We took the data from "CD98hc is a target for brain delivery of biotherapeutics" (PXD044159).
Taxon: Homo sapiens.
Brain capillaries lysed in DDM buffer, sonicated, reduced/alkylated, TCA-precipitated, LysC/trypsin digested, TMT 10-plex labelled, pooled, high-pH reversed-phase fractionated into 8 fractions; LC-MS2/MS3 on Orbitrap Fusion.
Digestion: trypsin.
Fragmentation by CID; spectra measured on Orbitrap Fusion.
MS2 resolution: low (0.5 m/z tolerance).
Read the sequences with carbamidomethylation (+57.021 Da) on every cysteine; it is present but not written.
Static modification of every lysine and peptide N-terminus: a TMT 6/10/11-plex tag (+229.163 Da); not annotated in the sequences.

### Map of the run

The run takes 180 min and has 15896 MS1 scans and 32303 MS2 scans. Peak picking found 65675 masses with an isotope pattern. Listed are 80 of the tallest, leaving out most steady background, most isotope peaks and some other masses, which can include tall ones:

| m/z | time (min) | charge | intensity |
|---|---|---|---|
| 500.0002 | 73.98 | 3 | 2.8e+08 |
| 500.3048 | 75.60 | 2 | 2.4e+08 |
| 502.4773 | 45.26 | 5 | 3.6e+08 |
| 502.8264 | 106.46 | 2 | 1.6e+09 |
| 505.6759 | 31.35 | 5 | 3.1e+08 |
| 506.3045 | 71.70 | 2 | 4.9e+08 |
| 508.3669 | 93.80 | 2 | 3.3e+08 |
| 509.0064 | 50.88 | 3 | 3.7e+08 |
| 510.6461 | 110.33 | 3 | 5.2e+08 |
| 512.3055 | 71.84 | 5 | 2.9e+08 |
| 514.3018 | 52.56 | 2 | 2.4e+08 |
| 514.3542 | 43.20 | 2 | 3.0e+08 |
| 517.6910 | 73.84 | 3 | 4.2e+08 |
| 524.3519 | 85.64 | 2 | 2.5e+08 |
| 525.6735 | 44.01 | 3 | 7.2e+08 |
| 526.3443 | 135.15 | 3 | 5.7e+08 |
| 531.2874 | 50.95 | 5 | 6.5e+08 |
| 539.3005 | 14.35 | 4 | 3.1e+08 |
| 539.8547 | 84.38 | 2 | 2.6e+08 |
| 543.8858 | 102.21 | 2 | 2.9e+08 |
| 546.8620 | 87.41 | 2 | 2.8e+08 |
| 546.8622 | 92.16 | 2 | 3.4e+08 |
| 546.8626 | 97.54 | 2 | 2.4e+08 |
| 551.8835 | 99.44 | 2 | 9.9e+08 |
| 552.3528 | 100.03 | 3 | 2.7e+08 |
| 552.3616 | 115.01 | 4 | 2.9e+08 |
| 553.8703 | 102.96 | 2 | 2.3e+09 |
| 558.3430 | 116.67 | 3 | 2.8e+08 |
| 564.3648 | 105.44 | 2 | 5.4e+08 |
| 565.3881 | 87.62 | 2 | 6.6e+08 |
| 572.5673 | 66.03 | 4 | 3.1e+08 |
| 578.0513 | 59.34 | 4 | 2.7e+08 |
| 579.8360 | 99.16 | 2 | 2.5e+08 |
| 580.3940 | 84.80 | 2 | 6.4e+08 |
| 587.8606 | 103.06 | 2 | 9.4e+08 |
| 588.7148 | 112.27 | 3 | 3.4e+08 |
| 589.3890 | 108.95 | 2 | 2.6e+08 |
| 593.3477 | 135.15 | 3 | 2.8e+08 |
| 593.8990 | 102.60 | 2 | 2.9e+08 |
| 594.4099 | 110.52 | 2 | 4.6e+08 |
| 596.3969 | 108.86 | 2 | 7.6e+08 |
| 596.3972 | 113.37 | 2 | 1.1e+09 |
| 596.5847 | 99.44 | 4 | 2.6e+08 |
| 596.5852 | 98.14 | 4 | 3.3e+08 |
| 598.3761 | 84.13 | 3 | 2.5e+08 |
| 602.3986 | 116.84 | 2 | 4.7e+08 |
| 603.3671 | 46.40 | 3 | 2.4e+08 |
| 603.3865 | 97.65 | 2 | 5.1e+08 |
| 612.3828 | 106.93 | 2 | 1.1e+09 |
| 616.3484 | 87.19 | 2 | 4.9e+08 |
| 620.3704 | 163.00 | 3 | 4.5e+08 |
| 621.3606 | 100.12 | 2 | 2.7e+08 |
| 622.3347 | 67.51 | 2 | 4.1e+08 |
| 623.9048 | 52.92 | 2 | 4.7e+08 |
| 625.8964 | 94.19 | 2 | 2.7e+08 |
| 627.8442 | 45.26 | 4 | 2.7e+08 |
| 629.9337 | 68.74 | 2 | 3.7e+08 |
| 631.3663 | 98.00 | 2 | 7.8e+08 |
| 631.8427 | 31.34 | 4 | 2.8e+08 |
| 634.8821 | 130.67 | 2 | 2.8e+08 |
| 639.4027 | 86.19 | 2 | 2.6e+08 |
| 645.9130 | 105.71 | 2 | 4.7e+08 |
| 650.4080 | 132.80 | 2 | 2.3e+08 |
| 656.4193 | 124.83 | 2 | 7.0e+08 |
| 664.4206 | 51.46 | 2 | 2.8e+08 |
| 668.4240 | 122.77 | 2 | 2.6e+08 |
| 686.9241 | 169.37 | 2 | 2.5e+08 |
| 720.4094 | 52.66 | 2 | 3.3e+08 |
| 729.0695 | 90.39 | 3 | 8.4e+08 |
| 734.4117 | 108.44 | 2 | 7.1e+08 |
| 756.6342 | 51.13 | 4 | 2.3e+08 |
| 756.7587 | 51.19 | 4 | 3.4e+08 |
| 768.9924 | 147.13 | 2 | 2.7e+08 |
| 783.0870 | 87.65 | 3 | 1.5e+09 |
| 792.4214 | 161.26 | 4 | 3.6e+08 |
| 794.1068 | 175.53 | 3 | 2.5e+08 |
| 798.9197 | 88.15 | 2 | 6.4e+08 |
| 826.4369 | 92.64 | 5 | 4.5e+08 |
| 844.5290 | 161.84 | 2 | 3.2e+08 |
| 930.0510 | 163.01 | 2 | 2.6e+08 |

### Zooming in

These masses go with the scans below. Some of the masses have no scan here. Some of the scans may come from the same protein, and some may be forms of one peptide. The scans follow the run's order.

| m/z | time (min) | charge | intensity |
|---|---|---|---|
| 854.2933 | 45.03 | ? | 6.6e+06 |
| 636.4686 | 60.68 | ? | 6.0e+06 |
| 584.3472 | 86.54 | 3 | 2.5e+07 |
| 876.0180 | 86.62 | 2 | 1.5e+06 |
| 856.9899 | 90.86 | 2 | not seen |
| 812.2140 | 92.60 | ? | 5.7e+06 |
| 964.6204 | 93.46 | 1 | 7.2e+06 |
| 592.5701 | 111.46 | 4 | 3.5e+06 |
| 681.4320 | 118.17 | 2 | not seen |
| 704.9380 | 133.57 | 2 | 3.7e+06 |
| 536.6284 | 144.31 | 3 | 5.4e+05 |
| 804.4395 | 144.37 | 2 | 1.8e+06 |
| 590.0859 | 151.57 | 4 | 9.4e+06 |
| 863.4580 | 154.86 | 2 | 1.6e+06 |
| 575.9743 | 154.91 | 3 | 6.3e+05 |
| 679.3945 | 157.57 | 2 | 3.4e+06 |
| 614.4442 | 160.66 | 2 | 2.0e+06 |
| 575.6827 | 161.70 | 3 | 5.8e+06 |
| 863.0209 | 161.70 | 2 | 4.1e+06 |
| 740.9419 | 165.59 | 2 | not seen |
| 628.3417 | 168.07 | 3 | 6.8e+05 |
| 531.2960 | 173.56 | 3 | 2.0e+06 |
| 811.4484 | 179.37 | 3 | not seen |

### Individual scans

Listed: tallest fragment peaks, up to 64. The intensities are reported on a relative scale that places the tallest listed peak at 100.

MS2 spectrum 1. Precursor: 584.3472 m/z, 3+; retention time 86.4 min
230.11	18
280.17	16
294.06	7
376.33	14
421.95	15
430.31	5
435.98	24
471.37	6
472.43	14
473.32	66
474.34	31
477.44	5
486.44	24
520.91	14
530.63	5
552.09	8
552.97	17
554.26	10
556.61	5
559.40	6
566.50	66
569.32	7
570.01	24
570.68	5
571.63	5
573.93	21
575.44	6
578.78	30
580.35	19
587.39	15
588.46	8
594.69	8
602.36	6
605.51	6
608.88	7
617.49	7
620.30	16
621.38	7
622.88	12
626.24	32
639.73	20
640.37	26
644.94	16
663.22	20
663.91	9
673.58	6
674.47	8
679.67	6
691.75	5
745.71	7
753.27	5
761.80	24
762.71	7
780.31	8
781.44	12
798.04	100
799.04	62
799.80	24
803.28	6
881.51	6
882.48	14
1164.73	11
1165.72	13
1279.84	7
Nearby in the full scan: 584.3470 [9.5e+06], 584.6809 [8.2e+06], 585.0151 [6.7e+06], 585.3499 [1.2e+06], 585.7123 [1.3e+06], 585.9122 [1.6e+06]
Fragment ions: 376.33 y1 +K, 473.32 y2 +P, 620.30 y3 +F, 780.31 y4 +C, 881.51 y5 +T, 1164.73 y7 +PW, 587.39 b1 +K, 435.98 b3^2+ +PW, 486.44 b4^2+ +T, 566.50 b5^2+ +C, 639.73 b6^2+ +F, 602.36 y3-H2O, 573.93 y7-H2O^2+, 477.44 b4-H2O^2+, 559.40 a1, 588.46 b1 iso1, 621.38 y3 iso1
Best candidate: KPWTCFPK
ID confidence: 99%
Alternative assignments: none

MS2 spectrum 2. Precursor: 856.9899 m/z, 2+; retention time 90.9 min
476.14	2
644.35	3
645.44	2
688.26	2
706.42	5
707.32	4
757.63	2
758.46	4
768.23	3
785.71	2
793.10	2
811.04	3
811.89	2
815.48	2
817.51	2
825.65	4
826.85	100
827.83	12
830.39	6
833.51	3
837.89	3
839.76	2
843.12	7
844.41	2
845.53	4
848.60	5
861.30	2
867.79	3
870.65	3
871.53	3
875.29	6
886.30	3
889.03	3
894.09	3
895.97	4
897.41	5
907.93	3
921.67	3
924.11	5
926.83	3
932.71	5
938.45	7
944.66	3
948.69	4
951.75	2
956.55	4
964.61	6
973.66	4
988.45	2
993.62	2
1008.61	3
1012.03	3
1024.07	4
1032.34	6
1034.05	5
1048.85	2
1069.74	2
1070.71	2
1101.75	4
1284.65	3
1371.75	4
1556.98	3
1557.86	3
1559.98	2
Fragment ions: 706.42 y7, 956.55 y9 +LH, 1069.74 y10 +I, 644.35 b4, 757.63 b5 +I, 870.65 b6 +L, 688.26 y7-H2O, 938.45 y9-H2O
Best candidate: LSTLILHGGGTVCR
ID confidence: 90%
Alternative assignments: none

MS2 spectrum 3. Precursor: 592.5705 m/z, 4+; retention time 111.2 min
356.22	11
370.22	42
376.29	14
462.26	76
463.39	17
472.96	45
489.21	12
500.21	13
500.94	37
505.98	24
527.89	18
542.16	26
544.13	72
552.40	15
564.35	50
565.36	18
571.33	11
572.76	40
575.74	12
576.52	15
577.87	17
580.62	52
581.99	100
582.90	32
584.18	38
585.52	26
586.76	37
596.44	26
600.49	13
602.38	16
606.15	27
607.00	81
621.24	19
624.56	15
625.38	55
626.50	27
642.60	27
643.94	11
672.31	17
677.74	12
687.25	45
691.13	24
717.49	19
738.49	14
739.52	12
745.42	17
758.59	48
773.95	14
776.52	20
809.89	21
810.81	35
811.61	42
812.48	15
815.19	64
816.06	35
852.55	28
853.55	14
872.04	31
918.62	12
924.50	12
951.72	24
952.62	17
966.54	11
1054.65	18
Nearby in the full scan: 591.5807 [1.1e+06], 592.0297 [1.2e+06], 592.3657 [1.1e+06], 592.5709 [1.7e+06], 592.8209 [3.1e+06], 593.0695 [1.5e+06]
Fragment ions: 462.26 y4, 625.38 y5 +Y, 738.49 y6 +I, 951.72 y8 +VN, 815.19 y14^2+, 602.38 b3 +WSV, 1054.65 b7, 527.89 b7^2+, 596.44 b8^2+ +H, 872.04 b13^2+, 581.99 b13^3+, 758.59 y13^2+ or b11^2+, 852.55 y7 or b5, 463.39 y4 iso1, 626.50 y5 iso1, 952.62 y8 iso1
Best candidate: WSVHIAMHPQVNIYSVTR
ID confidence: 99%
Alternative assignments: none

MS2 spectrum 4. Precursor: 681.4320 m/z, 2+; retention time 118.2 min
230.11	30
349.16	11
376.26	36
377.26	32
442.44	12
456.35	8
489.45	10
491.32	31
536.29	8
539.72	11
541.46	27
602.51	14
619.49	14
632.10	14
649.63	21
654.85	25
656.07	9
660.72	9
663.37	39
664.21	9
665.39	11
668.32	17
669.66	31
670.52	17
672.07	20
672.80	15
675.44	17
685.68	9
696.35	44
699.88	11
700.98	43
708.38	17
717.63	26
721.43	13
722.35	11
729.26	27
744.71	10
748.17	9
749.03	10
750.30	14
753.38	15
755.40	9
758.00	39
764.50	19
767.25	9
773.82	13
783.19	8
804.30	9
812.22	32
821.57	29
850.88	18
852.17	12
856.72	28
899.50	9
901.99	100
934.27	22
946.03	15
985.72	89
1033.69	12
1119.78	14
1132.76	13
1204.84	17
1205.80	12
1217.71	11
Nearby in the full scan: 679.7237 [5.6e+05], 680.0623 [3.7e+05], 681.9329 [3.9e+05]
Fragment ions: 376.26 y1 +K, 708.38 y4 +MNS, 821.57 y5 +L, 1033.69 y7 +LV, 442.44 b2 +VL, 541.46 b3 +V, 899.50 b6 +LMN, 672.80 precursor-H2O^2+
Best candidate: VLVLMNSK
ID confidence: 90%
Alternative assignments: none

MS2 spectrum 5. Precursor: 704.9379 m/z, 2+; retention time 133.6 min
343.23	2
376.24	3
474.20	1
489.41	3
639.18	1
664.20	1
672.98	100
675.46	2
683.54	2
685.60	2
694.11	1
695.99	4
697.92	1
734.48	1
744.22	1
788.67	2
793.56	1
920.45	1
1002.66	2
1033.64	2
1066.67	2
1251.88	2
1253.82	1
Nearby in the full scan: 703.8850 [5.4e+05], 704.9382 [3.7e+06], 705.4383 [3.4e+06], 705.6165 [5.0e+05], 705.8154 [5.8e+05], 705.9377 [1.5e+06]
Fragment ions: 376.24 y1 +K, 489.41 y2 +L, 675.46 y4 +SV, 1066.67 y7 +MM(ox)L, 343.23 b1 +I, 734.48 b4 +MM(ox)L, 1033.64 b7 +SVL, 695.99 precursor-H2O^2+
Best candidate: IMM(ox)LSVLK
ID confidence: 80%
Alternative assignments: IM(ox)MLSVLK, 10%
The site of the modification is ambiguous.

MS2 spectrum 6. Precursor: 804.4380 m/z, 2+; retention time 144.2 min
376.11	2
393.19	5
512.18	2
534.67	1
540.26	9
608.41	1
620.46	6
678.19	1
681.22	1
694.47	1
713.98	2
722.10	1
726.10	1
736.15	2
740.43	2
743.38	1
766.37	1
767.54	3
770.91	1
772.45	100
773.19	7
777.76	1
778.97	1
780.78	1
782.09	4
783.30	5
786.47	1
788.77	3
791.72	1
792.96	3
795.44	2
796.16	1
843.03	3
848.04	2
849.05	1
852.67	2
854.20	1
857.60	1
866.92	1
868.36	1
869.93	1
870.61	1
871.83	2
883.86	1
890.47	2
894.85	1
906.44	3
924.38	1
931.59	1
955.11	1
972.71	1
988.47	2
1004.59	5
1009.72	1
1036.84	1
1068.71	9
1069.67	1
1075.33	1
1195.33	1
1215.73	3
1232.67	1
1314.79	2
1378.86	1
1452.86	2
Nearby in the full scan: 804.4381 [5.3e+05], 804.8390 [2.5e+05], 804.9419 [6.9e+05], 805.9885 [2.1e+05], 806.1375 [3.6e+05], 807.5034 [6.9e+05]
Fragment ions: 620.46 y3 +PFK, 767.54 y4 +F, 1068.71 y7 +PGM(ox), 1215.73 y8 +F, 393.19 b1 +Y, 540.26 b2 +F, 512.18 a2, 795.44 precursor-H2O^2+, 1069.67 y7 iso1
Best candidate: YFPGM(ox)FPFK
ID confidence: 98%
Alternative assignments: none

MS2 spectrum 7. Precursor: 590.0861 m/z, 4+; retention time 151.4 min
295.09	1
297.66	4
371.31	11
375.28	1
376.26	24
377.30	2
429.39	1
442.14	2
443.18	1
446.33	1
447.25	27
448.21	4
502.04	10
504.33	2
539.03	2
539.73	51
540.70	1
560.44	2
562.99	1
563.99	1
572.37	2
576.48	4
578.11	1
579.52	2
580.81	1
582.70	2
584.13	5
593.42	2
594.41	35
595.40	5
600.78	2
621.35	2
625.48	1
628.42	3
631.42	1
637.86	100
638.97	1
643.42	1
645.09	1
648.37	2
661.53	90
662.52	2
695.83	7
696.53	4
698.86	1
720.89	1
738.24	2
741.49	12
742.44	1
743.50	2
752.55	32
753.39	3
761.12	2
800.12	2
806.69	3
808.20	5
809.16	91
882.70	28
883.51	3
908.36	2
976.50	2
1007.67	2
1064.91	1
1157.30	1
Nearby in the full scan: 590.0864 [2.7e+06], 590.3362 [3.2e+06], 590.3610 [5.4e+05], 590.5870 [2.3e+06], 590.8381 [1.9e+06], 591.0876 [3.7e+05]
Fragment ions: no ion series assigned
Best candidate: not identified

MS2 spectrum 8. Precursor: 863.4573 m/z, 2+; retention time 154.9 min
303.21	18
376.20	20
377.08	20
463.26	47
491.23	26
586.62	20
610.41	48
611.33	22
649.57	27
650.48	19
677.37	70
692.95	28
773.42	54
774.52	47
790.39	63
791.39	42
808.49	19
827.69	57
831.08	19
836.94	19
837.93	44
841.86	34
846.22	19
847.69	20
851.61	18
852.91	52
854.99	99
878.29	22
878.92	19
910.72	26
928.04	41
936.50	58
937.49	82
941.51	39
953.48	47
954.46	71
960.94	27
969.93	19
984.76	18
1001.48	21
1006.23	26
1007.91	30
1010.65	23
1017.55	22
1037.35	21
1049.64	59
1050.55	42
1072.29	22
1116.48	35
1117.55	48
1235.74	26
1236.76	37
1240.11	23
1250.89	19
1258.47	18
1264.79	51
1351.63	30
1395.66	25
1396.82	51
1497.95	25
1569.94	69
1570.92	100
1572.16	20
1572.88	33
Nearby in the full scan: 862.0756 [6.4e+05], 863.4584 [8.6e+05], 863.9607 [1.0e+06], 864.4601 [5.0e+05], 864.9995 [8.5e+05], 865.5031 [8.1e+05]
Fragment ions: 376.20 y1 +K, 610.41 y3 +FS, 773.42 y4 +Y, 936.50 y5 +Y, 1049.64 y6 +L, 1235.74 y7 +W, 1395.66 y8 +C, 491.23 b2 +TC, 677.37 b3 +W, 790.39 b4 +L, 953.48 b5 +Y, 1116.48 b6 +Y, 303.21 a1, 463.26 a2 or y2, 611.33 y3 iso1, 791.39 b4 iso1, 1050.55 y6 iso1
Best candidate: TCWLYYFSK
ID confidence: 99%
Alternative assignments: none

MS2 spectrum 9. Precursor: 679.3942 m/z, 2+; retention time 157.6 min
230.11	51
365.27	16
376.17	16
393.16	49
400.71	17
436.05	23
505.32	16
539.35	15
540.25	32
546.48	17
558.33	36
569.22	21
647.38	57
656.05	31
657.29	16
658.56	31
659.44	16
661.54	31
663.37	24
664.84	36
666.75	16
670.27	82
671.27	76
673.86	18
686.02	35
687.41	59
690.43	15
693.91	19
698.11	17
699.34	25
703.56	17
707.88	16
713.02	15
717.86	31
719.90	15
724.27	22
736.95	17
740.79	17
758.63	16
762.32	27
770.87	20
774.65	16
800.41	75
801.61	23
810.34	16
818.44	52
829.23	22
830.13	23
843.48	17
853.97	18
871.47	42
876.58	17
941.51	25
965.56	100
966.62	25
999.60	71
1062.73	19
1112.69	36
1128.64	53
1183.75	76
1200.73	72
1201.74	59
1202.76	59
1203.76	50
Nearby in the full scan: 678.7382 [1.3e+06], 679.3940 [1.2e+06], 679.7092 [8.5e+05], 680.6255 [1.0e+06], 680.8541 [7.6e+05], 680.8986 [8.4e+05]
Fragment ions: 558.33 y5, 818.44 y7 +FL, 965.56 y8 +F, 393.16 b1 +Y, 540.25 b2 +F, 687.41 b3 +F, 800.41 b4 +L, 871.47 b5 +A, 999.60 b6 +Q, 1112.69 b7 +L, 1183.75 b8 +A, 365.27 a1, 843.48 a5, 670.27 precursor-H2O^2+, 966.62 y8 iso1
Best candidate: YFFLAQLAR
ID confidence: 99%
Alternative assignments: none

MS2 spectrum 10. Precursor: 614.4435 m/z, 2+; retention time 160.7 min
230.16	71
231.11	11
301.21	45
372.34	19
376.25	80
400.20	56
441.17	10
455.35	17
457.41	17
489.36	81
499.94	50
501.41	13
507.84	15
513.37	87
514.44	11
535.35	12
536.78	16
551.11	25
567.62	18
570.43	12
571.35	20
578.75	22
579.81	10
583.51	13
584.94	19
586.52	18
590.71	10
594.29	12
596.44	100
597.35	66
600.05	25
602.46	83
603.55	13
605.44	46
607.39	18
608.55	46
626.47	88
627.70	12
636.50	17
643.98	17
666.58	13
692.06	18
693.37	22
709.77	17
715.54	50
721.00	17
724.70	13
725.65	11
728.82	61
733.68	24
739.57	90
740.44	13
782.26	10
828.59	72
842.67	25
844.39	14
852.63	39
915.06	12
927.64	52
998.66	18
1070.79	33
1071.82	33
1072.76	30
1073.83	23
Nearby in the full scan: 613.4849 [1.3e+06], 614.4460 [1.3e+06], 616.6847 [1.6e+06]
Fragment ions: 376.25 y1 +K, 489.36 y2 +L, 602.46 y3 +L, 715.54 y4 +I, 828.59 y5 +I, 400.20 b2 +VA, 513.37 b3 +I, 626.47 b4 +I, 739.57 b5 +L, 852.63 b6 +L, 301.21 a1, 372.34 a2, 605.44 precursor-H2O^2+, 514.44 b3 iso1, 603.55 y3 iso1, 740.44 b5 iso1
Best candidate: VAIILLK
ID confidence: 70%
Alternative assignments: AVIILLK, 30%
Two adjacent residues could be the other way round.

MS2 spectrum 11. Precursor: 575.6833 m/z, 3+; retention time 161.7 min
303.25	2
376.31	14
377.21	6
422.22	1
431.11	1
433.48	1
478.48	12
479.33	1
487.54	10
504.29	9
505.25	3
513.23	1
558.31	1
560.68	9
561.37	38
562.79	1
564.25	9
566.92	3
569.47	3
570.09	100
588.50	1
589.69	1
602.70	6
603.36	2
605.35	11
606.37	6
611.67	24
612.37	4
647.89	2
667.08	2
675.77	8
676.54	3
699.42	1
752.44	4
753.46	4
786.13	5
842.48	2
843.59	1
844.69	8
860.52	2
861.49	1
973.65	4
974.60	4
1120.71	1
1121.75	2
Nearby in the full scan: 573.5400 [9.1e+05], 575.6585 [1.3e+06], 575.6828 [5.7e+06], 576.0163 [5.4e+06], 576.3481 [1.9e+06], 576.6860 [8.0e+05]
Fragment ions: 376.31 y1 +K, 504.29 y2 +Q, 605.35 y3 +T, 303.25 y3^2+, 752.44 y4 +F, 603.36 b3 +LYP, 860.52 b6 +VAS, 973.65 b7 +L, 487.54 b7^2+, 560.68 b8^2+ +F, 611.67 b9^2+ +T, 675.77 b10^2+ +Q, 478.48 b7-H2O^2+, 570.09 precursor-H2O^3+, 505.25 y2 iso1, 606.37 y3 iso1, 861.49 b6 iso1
Best candidate: LYPVASLFTQK
ID confidence: 99%
Alternative assignments: none

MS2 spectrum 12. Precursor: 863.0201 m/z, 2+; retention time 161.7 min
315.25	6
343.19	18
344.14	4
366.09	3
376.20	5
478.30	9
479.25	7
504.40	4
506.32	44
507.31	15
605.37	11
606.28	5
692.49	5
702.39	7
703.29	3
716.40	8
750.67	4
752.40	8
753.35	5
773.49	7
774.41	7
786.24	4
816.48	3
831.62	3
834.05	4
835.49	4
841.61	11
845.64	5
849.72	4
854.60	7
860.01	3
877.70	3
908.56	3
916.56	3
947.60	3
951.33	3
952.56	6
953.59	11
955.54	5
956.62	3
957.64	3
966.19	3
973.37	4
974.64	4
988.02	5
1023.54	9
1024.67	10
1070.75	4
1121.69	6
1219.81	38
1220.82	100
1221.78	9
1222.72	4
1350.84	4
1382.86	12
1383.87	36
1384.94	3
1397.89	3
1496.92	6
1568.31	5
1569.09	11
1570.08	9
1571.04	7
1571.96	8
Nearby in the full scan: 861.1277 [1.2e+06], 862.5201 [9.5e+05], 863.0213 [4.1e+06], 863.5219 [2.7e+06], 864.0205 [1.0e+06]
The same neutral mass as scan 11, at another charge and at about the same time. The peaks in common include scan 11's y1, y2, y3 and y4.
Fragment ions: 376.20 y1 +K, 504.40 y2 +Q, 605.37 y3 +T, 752.40 y4 +F, 952.56 y6 +SL, 1023.54 y7 +A, 1219.81 y9 +PV, 1382.86 y10 +Y, 343.19 b1 +L, 506.32 b2 +Y, 702.39 b4 +PV, 773.49 b5 +A, 955.54 b7-H2O, 315.25 a1, 478.30 a2, 507.31 b2 iso1, 606.28 y3 iso1, 703.29 b4 iso1, 753.35 y4 iso1, 956.62 b7-H2O iso1
Best candidate: LYPVASLFTQK
ID confidence: 99%
Alternative assignments: none

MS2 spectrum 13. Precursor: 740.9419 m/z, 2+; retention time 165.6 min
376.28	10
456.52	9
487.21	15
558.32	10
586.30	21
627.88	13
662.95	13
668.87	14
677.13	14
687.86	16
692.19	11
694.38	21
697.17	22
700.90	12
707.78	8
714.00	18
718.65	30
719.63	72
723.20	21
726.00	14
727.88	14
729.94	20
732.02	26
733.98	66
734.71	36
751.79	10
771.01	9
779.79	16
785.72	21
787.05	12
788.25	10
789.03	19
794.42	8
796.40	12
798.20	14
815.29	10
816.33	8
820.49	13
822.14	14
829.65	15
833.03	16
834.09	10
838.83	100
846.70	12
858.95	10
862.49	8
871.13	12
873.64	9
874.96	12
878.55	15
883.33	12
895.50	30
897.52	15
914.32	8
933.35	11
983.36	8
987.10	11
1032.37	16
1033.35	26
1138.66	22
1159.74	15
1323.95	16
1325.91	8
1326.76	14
Fragment ions: 895.50 y7, 1138.66 y10 +GSV, 487.21 b3 +LGS, 586.30 b4 +V, 933.35 b7 +PYS, 1159.74 b9 +LL, 558.32 a4, 732.02 precursor-H2O^2+
Best candidate: LGSVPYSLLFR
ID confidence: 90%
Alternative assignments: none

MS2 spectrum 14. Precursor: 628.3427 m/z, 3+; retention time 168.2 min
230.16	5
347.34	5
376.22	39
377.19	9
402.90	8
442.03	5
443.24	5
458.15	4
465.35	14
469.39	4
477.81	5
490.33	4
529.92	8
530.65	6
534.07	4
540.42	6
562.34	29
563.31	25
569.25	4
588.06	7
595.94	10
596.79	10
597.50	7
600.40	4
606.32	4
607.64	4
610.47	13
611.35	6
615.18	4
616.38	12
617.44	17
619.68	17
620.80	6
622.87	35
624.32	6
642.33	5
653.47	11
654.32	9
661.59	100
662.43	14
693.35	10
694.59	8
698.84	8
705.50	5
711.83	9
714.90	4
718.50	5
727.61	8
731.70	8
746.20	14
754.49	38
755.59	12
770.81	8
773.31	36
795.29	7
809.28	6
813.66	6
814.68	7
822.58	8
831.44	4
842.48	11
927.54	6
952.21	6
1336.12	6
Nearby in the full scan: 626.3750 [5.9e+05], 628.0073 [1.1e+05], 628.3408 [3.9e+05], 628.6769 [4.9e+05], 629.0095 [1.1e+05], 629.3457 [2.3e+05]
Fragment ions: 376.22 y1 +K, 562.34 y2 +W, 693.35 y3 +M, 347.34 y3^2+, 477.81 y5^2+ +FN, 770.81 y11^2+, 458.15 b2 +ID, 642.33 b4 +PS, 842.48 b6 +SL, 465.35 b7^2+ +S, 595.94 b9^2+ +FN, 661.59 b10^2+ +M, 754.49 b11^2+ +W, 624.32 b4-H2O, 529.92 b8-H2O^2+, 377.19 y1 iso1
Best candidate: IDPSSLSFNMWK
ID confidence: 99%
Alternative assignments: none

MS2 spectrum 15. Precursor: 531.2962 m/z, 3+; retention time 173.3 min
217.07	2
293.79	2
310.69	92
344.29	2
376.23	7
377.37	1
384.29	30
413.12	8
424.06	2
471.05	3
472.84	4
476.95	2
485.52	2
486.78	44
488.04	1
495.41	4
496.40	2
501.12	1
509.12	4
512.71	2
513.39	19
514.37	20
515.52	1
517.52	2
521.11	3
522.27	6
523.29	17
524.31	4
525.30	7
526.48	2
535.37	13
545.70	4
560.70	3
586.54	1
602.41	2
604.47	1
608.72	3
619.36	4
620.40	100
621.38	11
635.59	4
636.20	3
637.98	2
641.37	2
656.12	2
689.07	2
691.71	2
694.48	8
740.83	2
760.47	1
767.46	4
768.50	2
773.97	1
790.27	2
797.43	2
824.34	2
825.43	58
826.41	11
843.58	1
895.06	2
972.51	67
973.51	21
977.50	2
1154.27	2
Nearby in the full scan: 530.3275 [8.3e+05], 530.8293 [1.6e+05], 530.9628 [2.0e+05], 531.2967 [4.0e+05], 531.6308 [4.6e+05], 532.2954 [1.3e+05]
Fragment ions: 376.23 y1 +K, 523.29 y2 +F, 620.40 y3 +P, 310.69 y3^2+, 767.46 y4 +F, 384.29 y4^2+, 694.48 b4, 825.43 b5 +M, 413.12 b5^2+, 972.51 b6 +F, 486.78 b6^2+, 535.37 b7^2+ +P, 608.72 b8^2+ +F, 602.41 y3-H2O, 522.27 b2-H2O, 619.36 b3-H2O, 525.30 precursor-H2O^3+, 377.37 y1 iso1, 524.31 y2 iso1, 621.38 y3 iso1, 768.50 y4 iso1, 826.41 b5 iso1, 973.51 b6 iso1
Best candidate: YFPGMFPFK
ID confidence: 99%
Alternative assignments: none

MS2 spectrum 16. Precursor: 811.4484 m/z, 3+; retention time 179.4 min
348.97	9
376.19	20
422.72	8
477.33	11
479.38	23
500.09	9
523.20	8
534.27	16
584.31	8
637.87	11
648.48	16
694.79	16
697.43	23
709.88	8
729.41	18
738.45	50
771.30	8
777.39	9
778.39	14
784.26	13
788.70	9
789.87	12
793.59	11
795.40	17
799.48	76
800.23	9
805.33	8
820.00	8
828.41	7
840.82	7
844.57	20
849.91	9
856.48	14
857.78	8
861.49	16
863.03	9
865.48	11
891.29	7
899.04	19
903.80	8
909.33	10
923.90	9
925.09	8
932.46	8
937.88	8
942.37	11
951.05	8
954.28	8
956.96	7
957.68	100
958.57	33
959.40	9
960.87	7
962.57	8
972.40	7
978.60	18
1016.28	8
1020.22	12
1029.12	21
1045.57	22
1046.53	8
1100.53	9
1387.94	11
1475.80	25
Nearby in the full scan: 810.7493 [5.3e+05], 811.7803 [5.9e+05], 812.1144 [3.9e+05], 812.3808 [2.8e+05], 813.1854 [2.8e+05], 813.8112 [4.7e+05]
Fragment ions: 376.19 y1 +K, 477.33 y2 +T, 534.27 y3 +G, 648.48 y4 +N, 795.40 y5 +M(ox), 958.57 y6 +Y, 1045.57 y7 +S, 1475.80 y11, 584.31 b4, 697.43 b5 +I, 844.57 b6 +F, 957.68 b7 +I, 637.87 b10^2+ +PGY, 1387.94 b11 +L, 694.79 b11^2+, 978.60 b16^2+, 1029.12 b17^2+ +T, 777.39 y5-H2O, 1020.22 b17-H2O^2+, 959.40 y6 iso1, 1046.53 y7 iso1
Best candidate: SPGIIFIPGYLSYM(ox)NGTK
ID confidence: 99%
Alternative assignments: none

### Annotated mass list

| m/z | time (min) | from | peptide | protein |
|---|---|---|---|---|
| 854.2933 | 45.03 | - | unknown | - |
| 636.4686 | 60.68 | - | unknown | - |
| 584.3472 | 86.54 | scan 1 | KPWTCFPK | CGNL1 |
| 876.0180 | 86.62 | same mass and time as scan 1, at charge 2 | KPWTCFPK | CGNL1 |
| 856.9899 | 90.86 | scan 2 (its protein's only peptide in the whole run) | LSTLILHGGGTVCR | TERF2IP (rests on one peptide) |
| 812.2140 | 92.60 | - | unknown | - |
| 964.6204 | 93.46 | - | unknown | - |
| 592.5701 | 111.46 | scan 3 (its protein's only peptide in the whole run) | WSVHIAMHPQVNIYSVTR | FSCN1 (rests on one peptide) |
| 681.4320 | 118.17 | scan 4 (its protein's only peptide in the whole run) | VLVLMNSK | PPP4R3B (rests on one peptide) |
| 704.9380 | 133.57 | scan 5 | IMM(ox)LSVLK (site uncertain) | UGGT1 |
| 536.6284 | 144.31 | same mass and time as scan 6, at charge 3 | YFPGM(ox)FPFK | SCARB1 |
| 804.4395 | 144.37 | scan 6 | YFPGM(ox)FPFK | SCARB1 |
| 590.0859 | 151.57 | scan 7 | unknown | - |
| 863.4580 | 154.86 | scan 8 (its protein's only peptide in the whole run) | TCWLYYFSK | ELOVL7 (rests on one peptide) |
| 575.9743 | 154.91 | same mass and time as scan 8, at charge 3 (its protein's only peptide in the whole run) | TCWLYYFSK | ELOVL7 (rests on one peptide) |
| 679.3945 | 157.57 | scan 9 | YFFLAQLAR | ITM2C |
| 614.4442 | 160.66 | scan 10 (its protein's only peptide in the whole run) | VAIILLK (uncertain) | SLC44A5, if the peptide is right (rests on one peptide) |
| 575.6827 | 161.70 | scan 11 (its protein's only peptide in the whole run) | LYPVASLFTQK | PDPR (rests on one peptide) |
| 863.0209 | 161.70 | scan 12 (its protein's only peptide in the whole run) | LYPVASLFTQK | PDPR (rests on one peptide) |
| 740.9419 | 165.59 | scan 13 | LGSVPYSLLFR | TSC2 |
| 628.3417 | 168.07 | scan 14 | IDPSSLSFNMWK | SCARB1 |
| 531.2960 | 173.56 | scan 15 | YFPGMFPFK | SCARB1 |
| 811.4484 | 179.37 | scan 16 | SPGIIFIPGYLSYM(ox)NGTK | ABHD10 |

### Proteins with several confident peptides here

- Scans 6, 14 and 15: 2 peptides of Scavenger receptor class B member 1 (SCARB1, Q8WTV0). These scans cover residues 46-57 and 194-202 of its 552 residues.